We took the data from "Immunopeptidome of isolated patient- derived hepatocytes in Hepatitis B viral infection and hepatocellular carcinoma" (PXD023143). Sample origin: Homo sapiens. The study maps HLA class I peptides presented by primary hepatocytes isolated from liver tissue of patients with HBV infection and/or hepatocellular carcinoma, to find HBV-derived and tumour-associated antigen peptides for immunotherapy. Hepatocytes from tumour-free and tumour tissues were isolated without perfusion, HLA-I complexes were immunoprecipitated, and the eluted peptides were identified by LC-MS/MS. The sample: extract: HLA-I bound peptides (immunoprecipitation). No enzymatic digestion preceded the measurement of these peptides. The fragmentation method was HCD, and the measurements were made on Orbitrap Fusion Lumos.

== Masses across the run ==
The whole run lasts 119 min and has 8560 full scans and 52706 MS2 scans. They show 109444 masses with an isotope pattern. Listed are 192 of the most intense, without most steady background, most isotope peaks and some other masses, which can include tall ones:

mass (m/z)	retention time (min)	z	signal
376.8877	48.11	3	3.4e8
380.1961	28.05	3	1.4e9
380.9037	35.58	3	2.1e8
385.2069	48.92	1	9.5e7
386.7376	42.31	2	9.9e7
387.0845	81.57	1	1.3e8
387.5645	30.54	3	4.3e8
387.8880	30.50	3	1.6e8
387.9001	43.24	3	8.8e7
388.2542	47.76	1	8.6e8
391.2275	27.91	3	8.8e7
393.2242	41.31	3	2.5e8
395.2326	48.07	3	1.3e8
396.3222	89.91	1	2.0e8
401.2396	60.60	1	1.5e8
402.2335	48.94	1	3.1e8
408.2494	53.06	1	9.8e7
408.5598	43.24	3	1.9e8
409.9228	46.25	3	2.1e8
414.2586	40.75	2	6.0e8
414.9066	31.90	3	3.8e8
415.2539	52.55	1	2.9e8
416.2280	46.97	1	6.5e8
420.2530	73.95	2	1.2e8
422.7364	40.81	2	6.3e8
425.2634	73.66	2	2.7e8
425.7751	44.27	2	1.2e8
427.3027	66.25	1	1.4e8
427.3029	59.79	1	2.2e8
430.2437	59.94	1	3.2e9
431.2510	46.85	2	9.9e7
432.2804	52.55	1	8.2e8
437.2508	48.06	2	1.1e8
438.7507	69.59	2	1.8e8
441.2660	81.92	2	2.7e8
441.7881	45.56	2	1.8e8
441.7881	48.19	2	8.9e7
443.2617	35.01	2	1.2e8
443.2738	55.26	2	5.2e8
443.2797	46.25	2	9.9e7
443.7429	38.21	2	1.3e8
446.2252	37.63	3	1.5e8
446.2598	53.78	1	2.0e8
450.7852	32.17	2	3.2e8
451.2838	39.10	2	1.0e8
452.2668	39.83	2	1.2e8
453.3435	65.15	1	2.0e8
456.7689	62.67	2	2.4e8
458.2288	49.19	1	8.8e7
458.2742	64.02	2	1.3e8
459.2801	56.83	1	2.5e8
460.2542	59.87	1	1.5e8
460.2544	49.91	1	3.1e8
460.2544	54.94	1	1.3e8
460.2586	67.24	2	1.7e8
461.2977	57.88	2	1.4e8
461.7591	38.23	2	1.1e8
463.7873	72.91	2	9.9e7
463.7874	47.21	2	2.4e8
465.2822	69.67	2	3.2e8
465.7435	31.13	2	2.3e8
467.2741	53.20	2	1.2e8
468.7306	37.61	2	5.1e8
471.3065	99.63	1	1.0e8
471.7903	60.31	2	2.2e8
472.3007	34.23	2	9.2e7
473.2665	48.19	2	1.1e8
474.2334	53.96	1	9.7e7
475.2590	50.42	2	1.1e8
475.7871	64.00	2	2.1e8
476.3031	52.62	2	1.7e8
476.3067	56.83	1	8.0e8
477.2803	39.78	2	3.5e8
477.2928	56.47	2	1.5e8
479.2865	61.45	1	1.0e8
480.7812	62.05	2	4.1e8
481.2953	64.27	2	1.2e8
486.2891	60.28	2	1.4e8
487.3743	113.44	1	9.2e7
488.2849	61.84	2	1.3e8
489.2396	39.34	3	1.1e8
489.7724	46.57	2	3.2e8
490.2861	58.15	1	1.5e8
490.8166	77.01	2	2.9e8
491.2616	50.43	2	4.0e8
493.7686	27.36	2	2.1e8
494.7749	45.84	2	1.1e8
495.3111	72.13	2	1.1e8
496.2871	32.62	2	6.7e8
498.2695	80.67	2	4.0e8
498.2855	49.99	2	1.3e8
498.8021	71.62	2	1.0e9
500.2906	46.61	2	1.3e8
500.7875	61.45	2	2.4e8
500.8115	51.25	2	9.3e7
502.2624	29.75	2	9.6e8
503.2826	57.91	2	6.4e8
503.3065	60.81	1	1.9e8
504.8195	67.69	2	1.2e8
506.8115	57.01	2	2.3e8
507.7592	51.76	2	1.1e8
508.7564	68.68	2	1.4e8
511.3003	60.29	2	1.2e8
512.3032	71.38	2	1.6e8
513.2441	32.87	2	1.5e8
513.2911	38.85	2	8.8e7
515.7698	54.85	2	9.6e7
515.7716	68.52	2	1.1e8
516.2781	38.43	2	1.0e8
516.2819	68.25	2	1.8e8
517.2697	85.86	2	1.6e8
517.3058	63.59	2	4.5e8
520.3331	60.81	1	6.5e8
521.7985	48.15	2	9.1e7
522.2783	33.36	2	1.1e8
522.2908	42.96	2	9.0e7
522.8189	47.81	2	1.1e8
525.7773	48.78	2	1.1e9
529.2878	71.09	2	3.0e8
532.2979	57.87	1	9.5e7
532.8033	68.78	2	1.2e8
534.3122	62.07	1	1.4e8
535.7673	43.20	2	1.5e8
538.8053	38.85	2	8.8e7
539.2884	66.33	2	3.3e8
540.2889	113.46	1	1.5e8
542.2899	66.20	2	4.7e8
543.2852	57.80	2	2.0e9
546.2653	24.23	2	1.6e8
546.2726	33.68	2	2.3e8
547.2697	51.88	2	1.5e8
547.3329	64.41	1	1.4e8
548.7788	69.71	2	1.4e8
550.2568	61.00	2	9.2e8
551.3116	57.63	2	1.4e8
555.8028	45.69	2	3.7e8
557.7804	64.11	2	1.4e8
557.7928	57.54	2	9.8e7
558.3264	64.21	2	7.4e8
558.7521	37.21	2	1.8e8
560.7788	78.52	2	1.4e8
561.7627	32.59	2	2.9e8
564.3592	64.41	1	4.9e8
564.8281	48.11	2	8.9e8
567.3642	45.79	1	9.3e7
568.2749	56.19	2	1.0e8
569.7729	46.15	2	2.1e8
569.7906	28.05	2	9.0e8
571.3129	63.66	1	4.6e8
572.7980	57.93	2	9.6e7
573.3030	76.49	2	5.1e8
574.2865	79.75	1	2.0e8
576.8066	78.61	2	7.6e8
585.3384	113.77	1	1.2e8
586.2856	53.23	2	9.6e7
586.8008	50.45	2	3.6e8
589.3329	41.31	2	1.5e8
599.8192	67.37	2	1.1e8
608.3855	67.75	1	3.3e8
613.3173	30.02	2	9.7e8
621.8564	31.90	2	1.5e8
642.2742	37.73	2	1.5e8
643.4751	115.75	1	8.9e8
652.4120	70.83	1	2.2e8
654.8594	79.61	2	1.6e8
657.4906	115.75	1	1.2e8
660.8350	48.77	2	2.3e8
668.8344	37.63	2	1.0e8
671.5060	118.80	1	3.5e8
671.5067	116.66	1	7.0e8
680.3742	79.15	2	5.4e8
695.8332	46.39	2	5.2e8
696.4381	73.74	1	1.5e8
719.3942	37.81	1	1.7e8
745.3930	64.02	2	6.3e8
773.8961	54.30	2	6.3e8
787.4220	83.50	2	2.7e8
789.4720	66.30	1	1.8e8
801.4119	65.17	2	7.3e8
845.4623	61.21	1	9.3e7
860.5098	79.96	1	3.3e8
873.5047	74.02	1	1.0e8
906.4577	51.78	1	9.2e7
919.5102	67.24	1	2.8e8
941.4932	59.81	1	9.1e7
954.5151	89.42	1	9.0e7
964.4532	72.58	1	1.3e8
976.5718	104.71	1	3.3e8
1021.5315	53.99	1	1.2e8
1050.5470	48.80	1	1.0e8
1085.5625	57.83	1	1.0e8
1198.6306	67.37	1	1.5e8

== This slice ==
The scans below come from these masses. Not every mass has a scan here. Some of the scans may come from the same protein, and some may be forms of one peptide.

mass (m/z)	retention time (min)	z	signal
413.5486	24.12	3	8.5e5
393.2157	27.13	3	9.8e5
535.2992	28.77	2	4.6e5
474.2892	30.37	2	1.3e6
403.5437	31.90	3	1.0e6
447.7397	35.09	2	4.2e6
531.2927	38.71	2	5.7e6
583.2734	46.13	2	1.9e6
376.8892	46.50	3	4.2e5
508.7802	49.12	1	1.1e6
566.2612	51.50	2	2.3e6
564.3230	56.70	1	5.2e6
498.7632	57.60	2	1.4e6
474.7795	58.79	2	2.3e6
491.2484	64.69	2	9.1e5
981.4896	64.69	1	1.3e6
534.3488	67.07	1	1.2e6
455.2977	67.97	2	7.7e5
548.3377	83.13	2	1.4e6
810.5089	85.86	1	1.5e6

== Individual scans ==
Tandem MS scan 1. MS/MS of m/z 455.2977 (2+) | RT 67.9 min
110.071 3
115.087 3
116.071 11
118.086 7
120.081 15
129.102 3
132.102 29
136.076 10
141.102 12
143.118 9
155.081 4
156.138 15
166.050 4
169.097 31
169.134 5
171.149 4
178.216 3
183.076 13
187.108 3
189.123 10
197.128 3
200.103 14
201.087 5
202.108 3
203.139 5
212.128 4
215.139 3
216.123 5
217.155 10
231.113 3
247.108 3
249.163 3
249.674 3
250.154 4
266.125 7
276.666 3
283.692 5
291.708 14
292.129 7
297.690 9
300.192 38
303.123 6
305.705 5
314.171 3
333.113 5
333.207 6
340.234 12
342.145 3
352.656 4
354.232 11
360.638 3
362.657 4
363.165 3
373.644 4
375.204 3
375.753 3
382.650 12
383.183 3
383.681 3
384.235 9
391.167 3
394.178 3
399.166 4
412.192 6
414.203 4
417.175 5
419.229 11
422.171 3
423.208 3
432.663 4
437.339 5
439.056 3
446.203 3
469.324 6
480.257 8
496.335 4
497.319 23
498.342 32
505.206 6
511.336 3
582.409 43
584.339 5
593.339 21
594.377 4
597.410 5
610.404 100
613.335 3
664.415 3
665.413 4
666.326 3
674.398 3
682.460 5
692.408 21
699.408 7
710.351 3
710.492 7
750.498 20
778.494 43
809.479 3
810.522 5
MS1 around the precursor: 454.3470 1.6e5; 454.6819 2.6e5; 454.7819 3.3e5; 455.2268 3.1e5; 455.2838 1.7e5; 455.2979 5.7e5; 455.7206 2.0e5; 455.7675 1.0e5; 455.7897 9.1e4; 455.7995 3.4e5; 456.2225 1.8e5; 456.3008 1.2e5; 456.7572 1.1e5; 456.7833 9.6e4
Leading candidate: VQRLIPAL (strong, 95%)
Source protein: Pyroglutamyl-peptidase 1 (PGPEP1, Q9NXJ5)
Explained peaks:
- 132.10: y1
- 203.14: y2
- 300.19: y3
- 682.46: y6
- 810.52: y7
- 384.24: b3
- 497.32: b4
- 249.16: b4^2
- 610.40: b5
- 305.71: b5^2
- 354.23: b6^2
- 778.49: b7
- 469.32: a4
- 582.41: a5
- 750.50: a7
- 511.34: QRLI internal
Apparently also in the isolation window: EALVPILR [z=2] - b2 201.09, b3 314.17, y4 498.34, y5 597.41, y6 710.49

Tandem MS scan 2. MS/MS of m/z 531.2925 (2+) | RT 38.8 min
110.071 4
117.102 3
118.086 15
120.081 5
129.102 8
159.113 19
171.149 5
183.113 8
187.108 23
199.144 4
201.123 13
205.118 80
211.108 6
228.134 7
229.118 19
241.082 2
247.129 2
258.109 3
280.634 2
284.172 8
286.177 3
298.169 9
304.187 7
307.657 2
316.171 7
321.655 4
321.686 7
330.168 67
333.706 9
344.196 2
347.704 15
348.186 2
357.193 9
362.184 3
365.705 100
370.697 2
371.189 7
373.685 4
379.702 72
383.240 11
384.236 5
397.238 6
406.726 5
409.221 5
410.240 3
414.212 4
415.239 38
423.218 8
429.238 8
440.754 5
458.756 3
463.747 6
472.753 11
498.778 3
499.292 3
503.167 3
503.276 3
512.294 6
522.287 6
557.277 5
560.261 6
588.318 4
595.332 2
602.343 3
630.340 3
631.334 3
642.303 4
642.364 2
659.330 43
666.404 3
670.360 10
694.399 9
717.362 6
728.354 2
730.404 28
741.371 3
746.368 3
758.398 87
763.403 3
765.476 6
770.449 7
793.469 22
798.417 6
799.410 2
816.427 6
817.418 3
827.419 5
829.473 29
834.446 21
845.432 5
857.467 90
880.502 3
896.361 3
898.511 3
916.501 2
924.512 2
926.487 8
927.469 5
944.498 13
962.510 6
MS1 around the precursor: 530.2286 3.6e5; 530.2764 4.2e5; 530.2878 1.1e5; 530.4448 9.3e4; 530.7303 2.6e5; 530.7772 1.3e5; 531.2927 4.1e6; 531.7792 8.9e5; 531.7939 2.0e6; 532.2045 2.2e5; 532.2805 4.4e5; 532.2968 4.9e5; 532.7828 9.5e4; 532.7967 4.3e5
Leading candidate: VQRQM[+15.9949]VVSV (very strong, 99%)
Source protein: Cytoplasmic dynein 2 intermediate chain 1 (DYNC2I1, Q8WVS4)
Explained peaks:
- 118.09: y1
- 205.12: y2
- 304.19: y3
- 834.45: y7
- 962.51: y8
- 228.13: b2
- 384.24: b3
- 512.29: b4
- 659.33: b5
- 330.17: b5^2
- 758.40: b6
- 379.70: b6^2
- 857.47: b7
- 429.24: b7^2
- 944.50: b8
- 472.75: b8^2
- 187.11: y2-H2O
- 286.18: y3-H2O
- 770.45: y7-CH4SO
- 817.42: y7-NH3
- 898.51: y8-CH4SO
- 211.11: b2-NH3
- 595.33: b5-CH4SO
- 642.30: b5-NH3
- 321.66: b5-NH3^2
- 694.40: b6-CH4SO
- 741.37: b6-NH3
- 370.70: b6-H2O^2
- 371.19: b6-NH3^2
- 793.47: b7-CH4SO
- 880.50: b8-CH4SO
- 926.49: b8-H2O
- 927.47: b8-NH3
- 463.75: b8-H2O^2
- 631.33: a5
- 730.40: a6
- 829.47: a7
- 916.50: a8
- 499.29: parent-CH4SO^2
- 522.29: parent-H2O^2
- 171.15: VV-CO internal
- 199.14: VV internal
- 560.26: QRQM[+15.9949] internal

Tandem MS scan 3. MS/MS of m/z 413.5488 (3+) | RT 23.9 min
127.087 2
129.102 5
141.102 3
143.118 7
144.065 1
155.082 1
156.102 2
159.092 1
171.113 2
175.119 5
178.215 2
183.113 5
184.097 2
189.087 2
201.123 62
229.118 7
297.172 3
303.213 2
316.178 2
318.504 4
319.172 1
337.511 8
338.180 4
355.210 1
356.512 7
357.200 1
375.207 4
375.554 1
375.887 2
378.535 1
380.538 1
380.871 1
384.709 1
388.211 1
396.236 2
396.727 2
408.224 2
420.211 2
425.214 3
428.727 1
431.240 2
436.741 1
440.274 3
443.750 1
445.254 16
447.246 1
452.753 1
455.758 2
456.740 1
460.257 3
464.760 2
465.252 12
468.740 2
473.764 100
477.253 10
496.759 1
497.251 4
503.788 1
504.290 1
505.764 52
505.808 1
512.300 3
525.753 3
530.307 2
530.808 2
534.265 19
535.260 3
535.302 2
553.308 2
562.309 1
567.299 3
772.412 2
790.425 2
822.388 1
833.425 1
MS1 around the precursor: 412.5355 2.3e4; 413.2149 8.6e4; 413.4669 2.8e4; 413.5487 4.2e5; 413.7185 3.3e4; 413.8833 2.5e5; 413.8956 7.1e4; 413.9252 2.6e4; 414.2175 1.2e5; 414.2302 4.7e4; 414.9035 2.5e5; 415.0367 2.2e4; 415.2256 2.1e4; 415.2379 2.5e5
Leading candidate: DLGPM[+15.9949]RKSYR (very strong, 99%)
Source protein: Pyridoxine-5'-phosphate oxidase (PNPO, Q9NVS9)
Explained peaks:
- 175.12: y1
- 338.18: y2
- 425.21: y3
- 553.31: y4
- 355.21: y5^2
- 428.73: y6^2
- 477.25: y7^2
- 318.50: y7^3
- 505.76: y8^2
- 337.51: y8^3
- 562.31: y9^2
- 375.21: y9^3
- 229.12: b2
- 535.30: y4-H2O
- 396.73: y6-CH4SO^2
- 420.21: y6-NH3^2
- 445.25: y7-CH4SO^2
- 468.74: y7-NH3^2
- 473.76: y8-CH4SO^2
- 496.76: y8-H2O^2
- 497.25: y8-NH3^2
- 530.31: y9-CH4SO^2
- 201.12: a2
- 530.81: y9-CH4SO^2 13C

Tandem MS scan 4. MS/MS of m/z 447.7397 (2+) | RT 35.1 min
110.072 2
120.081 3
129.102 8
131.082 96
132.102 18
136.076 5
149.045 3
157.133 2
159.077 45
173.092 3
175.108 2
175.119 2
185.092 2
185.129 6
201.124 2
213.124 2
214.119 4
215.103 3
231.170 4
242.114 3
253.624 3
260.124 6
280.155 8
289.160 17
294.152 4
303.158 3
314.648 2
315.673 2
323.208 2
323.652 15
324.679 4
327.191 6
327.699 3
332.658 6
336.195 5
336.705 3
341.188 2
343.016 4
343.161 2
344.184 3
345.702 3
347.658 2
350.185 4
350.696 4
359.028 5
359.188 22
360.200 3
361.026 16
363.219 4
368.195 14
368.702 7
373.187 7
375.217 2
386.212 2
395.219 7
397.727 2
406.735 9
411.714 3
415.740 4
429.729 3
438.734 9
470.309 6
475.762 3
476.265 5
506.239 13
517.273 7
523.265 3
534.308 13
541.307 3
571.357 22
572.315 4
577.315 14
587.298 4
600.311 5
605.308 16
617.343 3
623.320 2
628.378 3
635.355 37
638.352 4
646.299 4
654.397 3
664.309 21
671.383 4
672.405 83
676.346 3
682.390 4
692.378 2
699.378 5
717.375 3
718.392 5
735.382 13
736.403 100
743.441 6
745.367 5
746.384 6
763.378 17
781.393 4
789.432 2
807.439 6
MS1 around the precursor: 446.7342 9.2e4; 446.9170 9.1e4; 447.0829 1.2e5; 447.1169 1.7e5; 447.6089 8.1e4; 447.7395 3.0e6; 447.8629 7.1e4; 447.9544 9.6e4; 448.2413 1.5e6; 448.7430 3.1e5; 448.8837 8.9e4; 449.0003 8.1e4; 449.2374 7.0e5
Leading candidate: SATTRM[+15.9949]VL (very strong, 99%)
Source protein: Solute carrier family 35 member F6 (SLC35F6, Q8N357)
Explained peaks:
- 132.10: y1
- 231.17: y2
- 534.31: y4
- 635.36: y5
- 736.40: y6
- 368.70: y6^2
- 807.44: y7
- 159.08: b2
- 260.12: b3
- 517.27: b5
- 664.31: b6
- 332.66: b6^2
- 763.38: b7
- 470.31: y4-CH4SO
- 571.36: y5-CH4SO
- 617.34: y5-H2O
- 672.41: y6-CH4SO
- 718.39: y6-H2O
- 336.71: y6-CH4SO^2
- 743.44: y7-CH4SO
- 789.43: y7-H2O
- 395.22: y7-H2O^2
- 242.11: b3-H2O
- 343.16: b4-H2O
- 600.31: b6-CH4SO
- 646.30: b6-H2O
- 323.65: b6-H2O^2
- 699.38: b7-CH4SO
- 745.37: b7-H2O
- 373.19: b7-H2O^2
- 131.08: a2
- 735.38: a7
- 415.74: parent-CH4SO^2
- 438.73: parent-H2O^2
- 173.09: AT internal
- 506.24: TTRM[+15.9949] internal

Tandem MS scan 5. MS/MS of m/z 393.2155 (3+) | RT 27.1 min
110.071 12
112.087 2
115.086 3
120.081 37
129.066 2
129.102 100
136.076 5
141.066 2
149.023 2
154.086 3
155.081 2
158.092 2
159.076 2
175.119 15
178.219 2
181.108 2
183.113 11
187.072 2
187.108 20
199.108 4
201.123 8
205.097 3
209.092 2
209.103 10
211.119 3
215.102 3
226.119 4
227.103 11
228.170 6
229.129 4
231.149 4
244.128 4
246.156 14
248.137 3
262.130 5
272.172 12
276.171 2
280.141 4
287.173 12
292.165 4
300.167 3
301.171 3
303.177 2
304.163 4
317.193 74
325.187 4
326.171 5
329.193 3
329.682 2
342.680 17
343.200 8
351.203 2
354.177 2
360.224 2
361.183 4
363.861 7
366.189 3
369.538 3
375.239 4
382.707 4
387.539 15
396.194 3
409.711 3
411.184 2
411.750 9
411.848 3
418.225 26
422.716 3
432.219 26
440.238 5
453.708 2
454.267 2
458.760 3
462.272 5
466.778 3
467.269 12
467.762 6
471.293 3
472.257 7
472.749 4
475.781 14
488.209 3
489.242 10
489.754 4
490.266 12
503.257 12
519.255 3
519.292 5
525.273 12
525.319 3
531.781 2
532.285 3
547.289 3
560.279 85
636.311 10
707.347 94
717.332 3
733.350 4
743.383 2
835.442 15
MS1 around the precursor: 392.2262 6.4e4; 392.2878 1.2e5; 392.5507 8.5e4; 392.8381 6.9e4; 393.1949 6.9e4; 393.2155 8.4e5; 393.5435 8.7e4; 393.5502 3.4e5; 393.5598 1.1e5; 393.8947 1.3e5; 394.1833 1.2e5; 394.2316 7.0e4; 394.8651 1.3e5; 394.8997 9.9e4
Leading candidate: KDVKFGADARA (very strong, 99%)
Source protein: 60 kDa heat shock protein, mitochondrial (HSPD1, P10809)
Explained peaks:
- 246.16: y2
- 317.19: y3
- 432.22: y4
- 503.26: y5
- 560.28: y6
- 707.35: y7
- 354.18: y7^2
- 835.44: y8
- 418.23: y8^2
- 467.76: y9^2
- 525.27: y10^2
- 244.13: b2
- 343.20: b3
- 471.29: b4
- 229.13: y2-NH3
- 300.17: y3-NH3
- 409.71: y8-NH3^2
- 226.12: b2-H2O
- 227.10: b2-NH3
- 325.19: b3-H2O
- 326.17: b3-NH3
- 454.27: b4-NH3
- 301.17: b5-NH3^2
- 329.19: b6-H2O^2
- 329.68: b6-NH3^2
- 422.72: b8-NH3^2
- 387.54: parent-NH3^3
- 129.07: GA internal
- 159.08: AD-CO internal
- 187.07: AD internal
- 187.11: DV-CO internal
- 205.10: FG internal
- 215.10: DV internal
- 228.17: VK internal
- 276.17: KF internal
- 375.24: VKF internal
- 490.27: DVKF internal
- 112.09: imm. R-NH3
- 120.08: imm. F

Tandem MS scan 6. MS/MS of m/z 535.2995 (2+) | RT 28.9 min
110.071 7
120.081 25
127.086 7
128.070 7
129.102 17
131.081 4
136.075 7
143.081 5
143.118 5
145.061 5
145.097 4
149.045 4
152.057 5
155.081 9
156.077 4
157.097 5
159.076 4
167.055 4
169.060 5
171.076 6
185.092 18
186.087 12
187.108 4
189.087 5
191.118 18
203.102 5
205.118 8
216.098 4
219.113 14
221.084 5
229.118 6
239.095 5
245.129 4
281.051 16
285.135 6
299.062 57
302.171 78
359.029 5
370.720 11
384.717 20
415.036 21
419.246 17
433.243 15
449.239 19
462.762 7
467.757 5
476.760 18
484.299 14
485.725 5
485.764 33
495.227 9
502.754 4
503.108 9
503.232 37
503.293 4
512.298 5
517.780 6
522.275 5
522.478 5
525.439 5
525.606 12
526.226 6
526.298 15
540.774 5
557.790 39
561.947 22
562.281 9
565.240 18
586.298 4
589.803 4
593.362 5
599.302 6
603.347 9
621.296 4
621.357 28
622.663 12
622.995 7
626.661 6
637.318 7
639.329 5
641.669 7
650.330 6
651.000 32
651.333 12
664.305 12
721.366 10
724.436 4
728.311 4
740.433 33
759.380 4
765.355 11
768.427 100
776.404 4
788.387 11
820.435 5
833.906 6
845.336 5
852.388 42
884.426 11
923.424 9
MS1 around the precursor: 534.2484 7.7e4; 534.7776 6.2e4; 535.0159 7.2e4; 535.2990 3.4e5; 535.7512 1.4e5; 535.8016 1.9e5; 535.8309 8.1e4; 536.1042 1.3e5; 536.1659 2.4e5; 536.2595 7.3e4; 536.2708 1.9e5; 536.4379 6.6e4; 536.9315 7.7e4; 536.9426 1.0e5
Leading candidate: AQRKHFPSV (very strong, 99%)
Source protein: V-type proton ATPase catalytic subunit A (ATP6V1A, P38606)
Explained peaks:
- 205.12: y2
- 302.17: y3
- 449.24: y4
- 586.30: y5
- 484.30: b4
- 621.36: b5
- 768.43: b6
- 384.72: b6^2
- 433.24: b7^2
- 476.76: b8^2
- 187.11: y2-H2O
- 603.35: b5-H2O
- 467.76: b8-H2O^2
- 593.36: a5
- 740.43: a6
- 526.30: parent-H2O^2
- 110.07: imm. H
- 120.08: imm. F
Apparently also in the isolation window: FASTVNREM[+15.9949] [z=2] - b2 219.11, y4 565.24, y5 664.31, y6 765.36, b7 776.40, y7 852.39, y8 923.42

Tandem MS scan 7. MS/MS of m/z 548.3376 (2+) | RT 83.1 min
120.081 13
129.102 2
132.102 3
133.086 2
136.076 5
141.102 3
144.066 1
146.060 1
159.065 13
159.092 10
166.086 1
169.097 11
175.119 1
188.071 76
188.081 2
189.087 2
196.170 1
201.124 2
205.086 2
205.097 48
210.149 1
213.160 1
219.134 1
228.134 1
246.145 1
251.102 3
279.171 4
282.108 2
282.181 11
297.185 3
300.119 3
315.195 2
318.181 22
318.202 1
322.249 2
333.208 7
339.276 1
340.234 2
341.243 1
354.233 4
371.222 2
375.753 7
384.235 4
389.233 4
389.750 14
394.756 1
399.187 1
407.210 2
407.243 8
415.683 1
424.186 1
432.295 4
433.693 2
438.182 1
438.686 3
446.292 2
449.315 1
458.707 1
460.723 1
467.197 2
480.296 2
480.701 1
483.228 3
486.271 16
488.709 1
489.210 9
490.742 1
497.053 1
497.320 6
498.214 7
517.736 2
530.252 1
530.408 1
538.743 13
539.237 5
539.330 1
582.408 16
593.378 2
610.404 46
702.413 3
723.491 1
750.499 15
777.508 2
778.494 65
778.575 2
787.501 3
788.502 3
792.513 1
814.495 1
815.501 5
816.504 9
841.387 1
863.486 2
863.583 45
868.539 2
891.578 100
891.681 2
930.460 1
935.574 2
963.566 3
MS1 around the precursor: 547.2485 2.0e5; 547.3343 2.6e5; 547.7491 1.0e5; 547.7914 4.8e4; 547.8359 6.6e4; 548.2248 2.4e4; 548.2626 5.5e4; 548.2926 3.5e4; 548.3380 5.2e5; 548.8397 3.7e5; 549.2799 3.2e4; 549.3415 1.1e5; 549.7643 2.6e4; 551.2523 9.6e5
Compared with scan 1, the neutral mass is about 186.08 Da heavier. Shared peaks include that scan's b3, b4, b5, b6^2 and b7. Moved by the same mass: scan 1's y1 to 318.18 (y2 here), y3 to 486.27 (y4 here), y6 to 868.54 (y7 here).
Leading candidate: VQRLIPALW (very strong, 99%)
Source protein: Pyroglutamyl-peptidase 1 (PGPEP1, Q9NXJ5)
Explained peaks:
- 205.10: y1
- 318.18: y2
- 486.27: y4
- 868.54: y7
- 228.13: b2
- 384.24: b3
- 497.32: b4
- 610.40: b5
- 354.23: b6^2
- 778.49: b7
- 389.75: b7^2
- 891.58: b8
- 446.29: b8^2
- 480.30: b4-NH3
- 593.38: b5-NH3
- 582.41: a5
- 750.50: a7
- 863.58: a8
- 539.33: parent-H2O^2
- 141.10: PA-CO internal
- 169.10: PA internal
- 282.18: IPA internal
- 159.09: imm. W

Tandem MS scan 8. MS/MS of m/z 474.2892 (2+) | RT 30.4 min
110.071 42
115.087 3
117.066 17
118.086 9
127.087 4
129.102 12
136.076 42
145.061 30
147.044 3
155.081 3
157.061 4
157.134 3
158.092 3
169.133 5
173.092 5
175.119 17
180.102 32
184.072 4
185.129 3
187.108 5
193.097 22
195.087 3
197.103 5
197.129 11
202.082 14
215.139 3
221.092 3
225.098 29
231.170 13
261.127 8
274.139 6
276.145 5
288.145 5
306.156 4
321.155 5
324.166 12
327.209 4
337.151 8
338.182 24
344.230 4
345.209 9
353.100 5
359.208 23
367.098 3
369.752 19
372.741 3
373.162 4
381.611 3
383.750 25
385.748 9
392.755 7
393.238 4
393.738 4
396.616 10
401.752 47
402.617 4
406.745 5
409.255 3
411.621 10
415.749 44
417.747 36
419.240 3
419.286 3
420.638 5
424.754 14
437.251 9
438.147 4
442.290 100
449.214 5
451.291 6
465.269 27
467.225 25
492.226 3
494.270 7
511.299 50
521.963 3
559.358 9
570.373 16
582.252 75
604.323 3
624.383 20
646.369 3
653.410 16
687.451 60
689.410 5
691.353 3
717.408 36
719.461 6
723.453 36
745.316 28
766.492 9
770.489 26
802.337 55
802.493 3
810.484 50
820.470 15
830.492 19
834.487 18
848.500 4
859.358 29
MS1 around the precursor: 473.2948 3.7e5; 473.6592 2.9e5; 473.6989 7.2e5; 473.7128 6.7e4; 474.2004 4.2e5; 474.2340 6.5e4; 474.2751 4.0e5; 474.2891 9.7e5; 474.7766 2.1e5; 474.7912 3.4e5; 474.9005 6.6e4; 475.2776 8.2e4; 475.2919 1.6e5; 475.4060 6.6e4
Leading candidate: IM[+15.9949]KRTALV (very strong, 99%)
Source protein: V-type proton ATPase catalytic subunit A (ATP6V1A, P38606)
Explained peaks:
- 118.09: y1
- 231.17: y2
- 559.36: y5
- 687.45: y6
- 344.23: y6^2
- 834.49: y7
- 417.75: y7^2
- 261.13: b2
- 646.37: b5
- 717.41: b6
- 359.21: b6^2
- 830.49: b7
- 415.75: b7^2
- 770.49: y7-CH4SO
- 385.75: y7-CH4SO^2
- 197.13: b2-CH4SO
- 653.41: b6-CH4SO
- 766.49: b7-CH4SO
- 406.75: b7-H2O^2
- 689.41: a6
- 802.49: a7
- 442.29: parent-CH4SO^2
Apparently also in the isolation window: HSVIPPAAR [z=2] - y1 175.12, b2 225.10, b3 324.17, b4 437.25, y5 511.30, y6 624.38, y7 723.45, y8 810.48

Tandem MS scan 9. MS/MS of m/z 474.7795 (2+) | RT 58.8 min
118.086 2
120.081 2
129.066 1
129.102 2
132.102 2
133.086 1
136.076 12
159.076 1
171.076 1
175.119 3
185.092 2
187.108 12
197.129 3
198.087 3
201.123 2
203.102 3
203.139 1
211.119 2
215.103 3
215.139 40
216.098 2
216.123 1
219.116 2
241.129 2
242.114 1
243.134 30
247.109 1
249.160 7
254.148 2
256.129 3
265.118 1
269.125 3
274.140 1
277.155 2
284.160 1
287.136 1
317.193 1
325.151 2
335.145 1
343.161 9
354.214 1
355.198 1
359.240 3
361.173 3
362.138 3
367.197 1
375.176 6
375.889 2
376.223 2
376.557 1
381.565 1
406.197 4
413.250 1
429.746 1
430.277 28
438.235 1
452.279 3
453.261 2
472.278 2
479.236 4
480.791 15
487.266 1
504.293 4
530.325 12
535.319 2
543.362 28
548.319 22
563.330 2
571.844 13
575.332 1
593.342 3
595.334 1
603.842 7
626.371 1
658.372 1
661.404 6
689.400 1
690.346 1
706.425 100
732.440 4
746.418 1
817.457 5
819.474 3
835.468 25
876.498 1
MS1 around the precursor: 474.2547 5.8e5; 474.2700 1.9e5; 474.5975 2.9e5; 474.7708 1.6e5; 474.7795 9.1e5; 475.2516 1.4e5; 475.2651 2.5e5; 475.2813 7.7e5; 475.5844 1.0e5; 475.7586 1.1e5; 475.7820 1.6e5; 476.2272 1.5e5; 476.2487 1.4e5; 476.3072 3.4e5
Leading candidate: LEYIARAI (very strong, 99%)
Source protein: Nuclear pore complex protein Nup155 (NUP155, O75694)
Explained peaks:
- 132.10: y1
- 203.14: y2
- 359.24: y3
- 430.28: y4
- 543.36: y5
- 706.43: y6
- 835.47: y7
- 243.13: b2
- 406.20: b3
- 746.42: b6
- 817.46: b7
- 413.25: y4-NH3
- 689.40: y6-NH3
- 215.14: a2
- 249.16: YI-CO internal
- 277.16: YI internal
- 504.29: YIAR internal
- 136.08: imm. Y

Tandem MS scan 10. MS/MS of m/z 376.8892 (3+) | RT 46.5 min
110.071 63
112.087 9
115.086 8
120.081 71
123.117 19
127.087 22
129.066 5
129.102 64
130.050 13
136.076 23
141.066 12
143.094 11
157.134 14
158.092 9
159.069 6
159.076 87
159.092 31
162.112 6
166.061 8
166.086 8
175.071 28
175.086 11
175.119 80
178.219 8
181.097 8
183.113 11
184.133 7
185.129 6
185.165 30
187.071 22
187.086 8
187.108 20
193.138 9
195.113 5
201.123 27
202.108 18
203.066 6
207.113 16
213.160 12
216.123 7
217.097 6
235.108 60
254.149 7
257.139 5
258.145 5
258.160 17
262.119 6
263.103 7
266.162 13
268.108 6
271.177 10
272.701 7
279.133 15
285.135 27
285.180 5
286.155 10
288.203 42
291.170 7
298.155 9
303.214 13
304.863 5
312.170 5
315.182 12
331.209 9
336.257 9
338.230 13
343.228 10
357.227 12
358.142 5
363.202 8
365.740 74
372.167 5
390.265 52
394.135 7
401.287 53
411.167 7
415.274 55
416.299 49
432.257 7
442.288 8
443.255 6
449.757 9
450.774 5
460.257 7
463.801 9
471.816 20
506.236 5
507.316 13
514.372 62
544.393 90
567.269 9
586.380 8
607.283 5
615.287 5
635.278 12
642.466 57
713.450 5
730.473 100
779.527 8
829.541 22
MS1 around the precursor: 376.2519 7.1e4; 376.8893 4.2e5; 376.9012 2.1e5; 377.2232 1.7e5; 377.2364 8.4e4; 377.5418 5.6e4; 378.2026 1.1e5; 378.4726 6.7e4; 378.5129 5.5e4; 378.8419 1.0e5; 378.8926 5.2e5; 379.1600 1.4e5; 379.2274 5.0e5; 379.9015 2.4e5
Leading candidate: DSFHKLILR (very strong, 99%)
Source protein: Zinc finger protein 721 (ZNF721, Q8TF20) (or a close relative)
Explained peaks:
- 175.12: y1
- 288.20: y2
- 401.29: y3
- 514.37: y4
- 642.47: y5
- 779.53: y6
- 390.27: y6^2
- 463.80: y7^2
- 507.32: y8^2
- 203.07: b2
- 615.29: b5
- 158.09: y1-NH3
- 271.18: y2-NH3
- 175.07: a2
- 372.17: SFH internal
- 110.07: imm. H
- 112.09: imm. R-NH3
- 120.08: imm. F

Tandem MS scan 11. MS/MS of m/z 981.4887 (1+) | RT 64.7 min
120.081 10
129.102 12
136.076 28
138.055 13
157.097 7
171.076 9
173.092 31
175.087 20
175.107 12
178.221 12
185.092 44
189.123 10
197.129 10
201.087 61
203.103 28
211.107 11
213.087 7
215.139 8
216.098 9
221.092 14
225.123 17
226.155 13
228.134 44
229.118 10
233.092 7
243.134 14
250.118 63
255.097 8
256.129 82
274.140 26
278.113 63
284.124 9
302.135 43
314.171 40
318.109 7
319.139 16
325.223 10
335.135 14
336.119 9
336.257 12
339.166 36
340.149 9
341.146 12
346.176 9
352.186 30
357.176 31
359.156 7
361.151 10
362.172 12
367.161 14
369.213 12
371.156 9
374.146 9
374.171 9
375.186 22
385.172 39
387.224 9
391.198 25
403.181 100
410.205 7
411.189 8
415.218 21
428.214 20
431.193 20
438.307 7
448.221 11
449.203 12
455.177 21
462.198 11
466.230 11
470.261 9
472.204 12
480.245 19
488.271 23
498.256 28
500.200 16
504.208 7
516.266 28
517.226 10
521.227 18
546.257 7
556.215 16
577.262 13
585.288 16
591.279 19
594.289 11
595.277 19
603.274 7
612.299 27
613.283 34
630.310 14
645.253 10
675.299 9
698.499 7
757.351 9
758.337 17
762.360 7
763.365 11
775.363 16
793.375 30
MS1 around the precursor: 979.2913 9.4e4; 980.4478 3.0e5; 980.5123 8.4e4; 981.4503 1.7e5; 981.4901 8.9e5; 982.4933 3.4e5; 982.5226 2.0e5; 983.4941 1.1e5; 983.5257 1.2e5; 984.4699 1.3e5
Leading candidate: TTAELNYGL (very strong, 99%)
Source protein: Zinc finger MYM-type protein 2 (ZMYM2, Q9UBW7)
Explained peaks:
- 189.12: y2
- 352.19: y3
- 466.23: y4
- 203.10: b2
- 274.14: b3
- 403.18: b4
- 516.27: b5
- 630.31: b6
- 793.38: b7
- 448.22: y4-H2O
- 449.20: y4-NH3
- 762.36: y7-NH3
- 385.17: b4-H2O
- 498.26: b5-H2O
- 612.30: b6-H2O
- 613.28: b6-NH3
- 775.36: b7-H2O
- 175.11: a2
- 375.19: a4
- 488.27: a5
- 284.12: TAE-H2O internal
- 302.14: TAE internal
- 314.17: AEL internal
- 335.14: NYG internal
- 339.17: ELN-H2O internal
- 357.18: ELN internal
- 391.20: LNY internal
- 415.22: TAEL internal
- 428.21: AELN internal
- 136.08: imm. Y

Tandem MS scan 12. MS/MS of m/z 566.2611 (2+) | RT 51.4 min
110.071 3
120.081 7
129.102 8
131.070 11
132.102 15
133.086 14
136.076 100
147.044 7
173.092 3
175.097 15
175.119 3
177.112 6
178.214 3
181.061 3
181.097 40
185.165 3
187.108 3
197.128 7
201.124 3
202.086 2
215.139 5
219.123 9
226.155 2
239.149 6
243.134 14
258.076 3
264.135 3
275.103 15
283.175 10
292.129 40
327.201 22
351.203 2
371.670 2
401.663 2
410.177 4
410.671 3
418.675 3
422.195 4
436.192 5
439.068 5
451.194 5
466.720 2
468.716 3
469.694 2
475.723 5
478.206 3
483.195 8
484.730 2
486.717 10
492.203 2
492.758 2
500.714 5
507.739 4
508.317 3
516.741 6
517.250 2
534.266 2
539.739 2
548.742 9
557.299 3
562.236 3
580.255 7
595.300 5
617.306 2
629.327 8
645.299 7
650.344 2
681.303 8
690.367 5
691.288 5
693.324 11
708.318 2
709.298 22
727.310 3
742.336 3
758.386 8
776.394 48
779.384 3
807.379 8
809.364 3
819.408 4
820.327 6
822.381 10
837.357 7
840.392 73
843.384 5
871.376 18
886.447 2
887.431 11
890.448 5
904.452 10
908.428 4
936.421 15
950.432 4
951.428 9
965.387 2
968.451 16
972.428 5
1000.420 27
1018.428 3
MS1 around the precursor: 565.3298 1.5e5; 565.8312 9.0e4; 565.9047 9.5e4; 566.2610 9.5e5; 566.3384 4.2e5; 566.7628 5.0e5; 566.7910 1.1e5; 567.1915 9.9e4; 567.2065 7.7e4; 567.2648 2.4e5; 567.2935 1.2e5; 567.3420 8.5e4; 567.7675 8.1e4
Leading candidate: YQFRM[+15.9949]EEI (very strong, 99%)
Source protein: Probable ATP-dependent RNA helicase DDX56 (DDX56, Q9NY93)
Explained peaks:
- 132.10: y1
- 693.32: y5
- 840.39: y6
- 968.45: y7
- 484.73: y7^2
- 292.13: b2
- 595.30: b4
- 742.34: b5
- 371.67: b5^2
- 871.38: b6
- 436.19: b6^2
- 1000.42: b7
- 500.71: b7^2
- 243.13: y2-H2O
- 629.33: y5-CH4SO
- 776.39: y6-CH4SO
- 822.38: y6-H2O
- 904.45: y7-CH4SO
- 950.43: y7-H2O
- 951.43: y7-NH3
- 475.72: y7-H2O^2
- 275.10: b2-NH3
- 807.38: b6-CH4SO
- 936.42: b7-CH4SO
- 492.20: b7-NH3^2
- 264.14: a2
- 843.38: a6
- 972.43: a7
- 580.26: FRM[+15.9949]E internal
- 120.08: imm. F
- 136.08: imm. Y

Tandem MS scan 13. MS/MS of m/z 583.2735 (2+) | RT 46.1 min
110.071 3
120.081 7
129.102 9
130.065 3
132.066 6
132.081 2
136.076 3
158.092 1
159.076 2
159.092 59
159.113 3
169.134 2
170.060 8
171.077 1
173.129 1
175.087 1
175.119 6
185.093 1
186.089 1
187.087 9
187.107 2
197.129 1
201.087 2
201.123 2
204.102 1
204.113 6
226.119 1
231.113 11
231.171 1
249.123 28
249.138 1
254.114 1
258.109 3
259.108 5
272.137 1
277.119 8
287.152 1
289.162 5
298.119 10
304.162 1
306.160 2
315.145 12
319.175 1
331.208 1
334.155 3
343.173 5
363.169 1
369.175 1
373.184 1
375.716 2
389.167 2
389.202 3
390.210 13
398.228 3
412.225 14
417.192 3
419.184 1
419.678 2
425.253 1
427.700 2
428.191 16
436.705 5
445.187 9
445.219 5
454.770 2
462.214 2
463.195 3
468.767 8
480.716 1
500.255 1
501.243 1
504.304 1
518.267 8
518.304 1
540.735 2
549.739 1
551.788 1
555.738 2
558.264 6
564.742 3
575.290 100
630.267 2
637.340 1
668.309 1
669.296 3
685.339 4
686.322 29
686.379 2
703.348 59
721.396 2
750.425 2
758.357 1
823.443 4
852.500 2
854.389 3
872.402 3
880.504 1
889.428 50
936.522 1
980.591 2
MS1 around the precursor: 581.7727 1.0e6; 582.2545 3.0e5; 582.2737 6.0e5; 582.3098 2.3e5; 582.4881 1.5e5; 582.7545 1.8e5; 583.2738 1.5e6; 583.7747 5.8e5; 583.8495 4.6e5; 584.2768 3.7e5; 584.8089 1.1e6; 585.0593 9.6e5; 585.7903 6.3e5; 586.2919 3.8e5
Leading candidate: EFWQGQTNR (very strong, 99%)
Source protein: Pyridoxine-5'-phosphate oxidase (PNPO, Q9NVS9)
Explained peaks:
- 175.12: y1
- 289.16: y2
- 390.21: y3
- 518.27: y4
- 575.29: y5
- 703.35: y6
- 889.43: y7
- 445.22: y7^2
- 277.12: b2
- 463.20: b3
- 158.09: y1-NH3
- 272.14: y2-NH3
- 373.18: y3-NH3
- 500.26: y4-H2O
- 501.24: y4-NH3
- 558.26: y5-NH3
- 685.34: y6-H2O
- 686.32: y6-NH3
- 343.17: y6-H2O^2
- 872.40: y7-NH3
- 436.71: y7-NH3^2
- 259.11: b2-H2O
- 445.19: b3-H2O
- 630.27: b5-H2O
- 249.12: a2
- 186.09: QG internal
- 287.15: WQ-CO internal
- 306.16: FW-CO internal
- 315.15: WQ internal
- 334.16: FW internal
- 462.21: FWQ internal
- 120.08: imm. F
- 159.09: imm. W

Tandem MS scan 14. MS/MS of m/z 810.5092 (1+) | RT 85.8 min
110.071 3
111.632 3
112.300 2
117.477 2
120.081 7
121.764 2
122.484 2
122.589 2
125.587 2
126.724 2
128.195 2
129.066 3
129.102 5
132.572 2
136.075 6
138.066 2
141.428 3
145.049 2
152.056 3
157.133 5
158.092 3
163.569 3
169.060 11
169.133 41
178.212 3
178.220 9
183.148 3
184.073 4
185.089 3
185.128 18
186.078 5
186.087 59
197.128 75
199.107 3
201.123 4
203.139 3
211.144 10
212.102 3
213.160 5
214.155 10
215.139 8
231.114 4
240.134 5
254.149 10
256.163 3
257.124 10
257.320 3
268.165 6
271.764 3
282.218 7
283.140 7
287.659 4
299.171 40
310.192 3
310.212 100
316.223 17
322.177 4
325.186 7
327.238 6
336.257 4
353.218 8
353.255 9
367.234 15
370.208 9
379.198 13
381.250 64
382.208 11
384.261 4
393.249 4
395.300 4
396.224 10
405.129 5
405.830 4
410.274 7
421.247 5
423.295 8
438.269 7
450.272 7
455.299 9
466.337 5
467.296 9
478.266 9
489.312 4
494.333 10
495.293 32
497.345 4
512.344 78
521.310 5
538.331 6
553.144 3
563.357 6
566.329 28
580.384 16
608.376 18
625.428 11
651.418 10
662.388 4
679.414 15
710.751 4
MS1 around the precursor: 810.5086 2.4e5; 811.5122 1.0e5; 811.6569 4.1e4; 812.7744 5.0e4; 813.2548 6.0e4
Leading candidate: GQLPVLAI (strong, 90%)
Source protein: Cytochrome P450 3A5 (CYP3A5, P20815)
Explained peaks:
- 203.14: y2
- 316.22: y3
- 512.34: y5
- 625.43: y6
- 186.09: b2
- 299.17: b3
- 396.22: b4
- 495.29: b5
- 608.38: b6
- 679.41: b7
- 185.13: y2-H2O
- 379.20: b4-NH3
- 478.27: b5-NH3
- 662.39: b7-NH3
- 158.09: a2
- 467.30: a5
- 580.38: a6
- 651.42: a7
- 310.21: LPV internal
- 381.25: PVLA internal
- 423.30: LPVL internal
- 438.27: QLPV internal

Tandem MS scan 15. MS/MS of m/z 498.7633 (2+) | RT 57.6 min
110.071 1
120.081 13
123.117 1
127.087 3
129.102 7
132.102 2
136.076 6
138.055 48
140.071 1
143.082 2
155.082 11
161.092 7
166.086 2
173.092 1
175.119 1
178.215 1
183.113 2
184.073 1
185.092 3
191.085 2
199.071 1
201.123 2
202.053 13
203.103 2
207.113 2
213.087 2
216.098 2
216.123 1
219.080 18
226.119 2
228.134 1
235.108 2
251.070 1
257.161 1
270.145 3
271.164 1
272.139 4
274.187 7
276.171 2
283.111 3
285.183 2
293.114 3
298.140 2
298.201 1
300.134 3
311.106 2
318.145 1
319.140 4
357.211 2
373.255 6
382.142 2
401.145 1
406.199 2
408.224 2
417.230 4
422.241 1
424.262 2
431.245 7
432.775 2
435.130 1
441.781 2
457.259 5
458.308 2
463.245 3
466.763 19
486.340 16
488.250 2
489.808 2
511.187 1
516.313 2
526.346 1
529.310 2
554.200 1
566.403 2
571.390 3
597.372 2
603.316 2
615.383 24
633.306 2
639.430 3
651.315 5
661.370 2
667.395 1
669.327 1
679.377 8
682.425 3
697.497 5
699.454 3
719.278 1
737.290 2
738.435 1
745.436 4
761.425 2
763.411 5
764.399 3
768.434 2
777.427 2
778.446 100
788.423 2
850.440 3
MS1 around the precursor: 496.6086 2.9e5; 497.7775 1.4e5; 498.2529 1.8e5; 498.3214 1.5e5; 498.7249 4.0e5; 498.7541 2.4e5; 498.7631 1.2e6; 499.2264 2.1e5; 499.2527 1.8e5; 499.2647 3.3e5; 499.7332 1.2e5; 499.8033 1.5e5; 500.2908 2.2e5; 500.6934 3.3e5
Leading candidate: AM[+15.9949]YELVRV (very strong, 99%)
Source protein: V-type proton ATPase catalytic subunit A (ATP6V1A, P38606)
Explained peaks:
- 274.19: y2
- 373.26: y3
- 486.34: y4
- 615.38: y5
- 778.45: y6
- 463.25: y7^2
- 219.08: b2
- 382.14: b3
- 511.19: b4
- 257.16: y2-NH3
- 597.37: y5-H2O
- 761.43: y6-NH3
- 431.25: y7-CH4SO^2
- 155.08: b2-CH4SO
- 318.15: b3-CH4SO
- 191.09: a2
- 466.76: parent-CH4SO^2
- 406.20: YEL internal
- 136.08: imm. Y

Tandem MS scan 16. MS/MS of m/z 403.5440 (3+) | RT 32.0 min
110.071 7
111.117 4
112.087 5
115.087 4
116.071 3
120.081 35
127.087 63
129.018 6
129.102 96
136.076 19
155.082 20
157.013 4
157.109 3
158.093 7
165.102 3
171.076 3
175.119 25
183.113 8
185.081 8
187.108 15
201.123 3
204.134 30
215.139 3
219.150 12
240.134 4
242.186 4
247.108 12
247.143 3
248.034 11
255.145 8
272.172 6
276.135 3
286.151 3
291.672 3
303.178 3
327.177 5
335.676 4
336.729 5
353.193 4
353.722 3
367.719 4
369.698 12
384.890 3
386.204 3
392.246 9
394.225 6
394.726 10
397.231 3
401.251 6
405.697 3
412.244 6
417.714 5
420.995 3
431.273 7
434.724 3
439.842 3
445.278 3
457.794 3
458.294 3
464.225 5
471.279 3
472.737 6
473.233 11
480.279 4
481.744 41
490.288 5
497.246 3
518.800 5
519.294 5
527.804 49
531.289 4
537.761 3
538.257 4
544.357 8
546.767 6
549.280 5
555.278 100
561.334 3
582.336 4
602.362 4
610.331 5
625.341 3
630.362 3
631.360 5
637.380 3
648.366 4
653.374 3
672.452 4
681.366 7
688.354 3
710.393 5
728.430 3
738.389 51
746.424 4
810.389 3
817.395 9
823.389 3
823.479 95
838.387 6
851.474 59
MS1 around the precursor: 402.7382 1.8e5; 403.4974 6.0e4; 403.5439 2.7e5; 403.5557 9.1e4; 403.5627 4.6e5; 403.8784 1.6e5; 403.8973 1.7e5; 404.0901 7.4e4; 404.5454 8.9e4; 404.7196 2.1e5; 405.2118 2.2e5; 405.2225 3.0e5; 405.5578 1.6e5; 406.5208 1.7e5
Leading candidate: VFQERNYPR (very strong, 99%)
Source protein: Homeodomain-interacting protein kinase 3 (HIPK3, Q9H422)
Explained peaks:
- 175.12: y1
- 272.17: y2
- 549.28: y4
- 353.19: y5^2
- 417.71: y6^2
- 481.74: y7^2
- 555.28: y8^2
- 247.14: b2
- 157.11: y1-H2O
- 158.09: y1-NH3
- 255.15: y2-NH3
- 688.35: y5-NH3
- 817.40: y6-NH3
- 472.74: y7-H2O^2
- 473.23: y7-NH3^2
- 546.77: y8-NH3^2
- 219.15: a2
- 112.09: imm. R-NH3
- 120.08: imm. F
- 136.08: imm. Y

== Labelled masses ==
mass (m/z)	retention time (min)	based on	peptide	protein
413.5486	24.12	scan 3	DLGPM[+15.9949]RKSYR	PNPO
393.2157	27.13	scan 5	KDVKFGADARA	HSPD1
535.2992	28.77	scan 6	AQRKHFPSV	ATP6V1A
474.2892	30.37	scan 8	IM[+15.9949]KRTALV	ATP6V1A
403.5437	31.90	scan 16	VFQERNYPR	HIPK3
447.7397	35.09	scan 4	SATTRM[+15.9949]VL	SLC35F6
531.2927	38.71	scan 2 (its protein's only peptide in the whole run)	VQRQM[+15.9949]VVSV	DYNC2I1 (rests on one peptide)
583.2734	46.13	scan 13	EFWQGQTNR	PNPO
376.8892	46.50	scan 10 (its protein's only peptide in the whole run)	DSFHKLILR	ZNF721 (or a close relative) (rests on one peptide)
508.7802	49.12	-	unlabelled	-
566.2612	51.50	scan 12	YQFRM[+15.9949]EEI	DDX56
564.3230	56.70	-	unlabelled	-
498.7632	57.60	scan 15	AM[+15.9949]YELVRV	ATP6V1A
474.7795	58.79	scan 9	LEYIARAI	NUP155
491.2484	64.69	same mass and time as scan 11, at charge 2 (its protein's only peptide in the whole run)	TTAELNYGL	ZMYM2 (rests on one peptide)
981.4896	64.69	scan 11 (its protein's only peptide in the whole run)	TTAELNYGL	ZMYM2 (rests on one peptide)
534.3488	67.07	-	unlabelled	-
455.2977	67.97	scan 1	VQRLIPAL	PGPEP1
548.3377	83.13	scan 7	VQRLIPALW	PGPEP1
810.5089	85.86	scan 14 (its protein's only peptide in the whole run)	GQLPVLAI	CYP3A5 (rests on one peptide)

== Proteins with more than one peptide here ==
- Scans 1 and 7: 2 peptides of Pyroglutamyl-peptidase 1 (PGPEP1, Q9NXJ5). These scans cover residues 54-62 of its 209 residues.
- Scans 3 and 13: 2 peptides of Pyridoxine-5'-phosphate oxidase (PNPO, Q9NVS9). These scans cover residues 33-42 and 217-225 of its 261 residues.
- Scans 6, 8 and 15: 3 peptides of V-type proton ATPase catalytic subunit A (ATP6V1A, P38606). These scans cover residues 38-45, 305-312 and 440-448 of its 617 residues.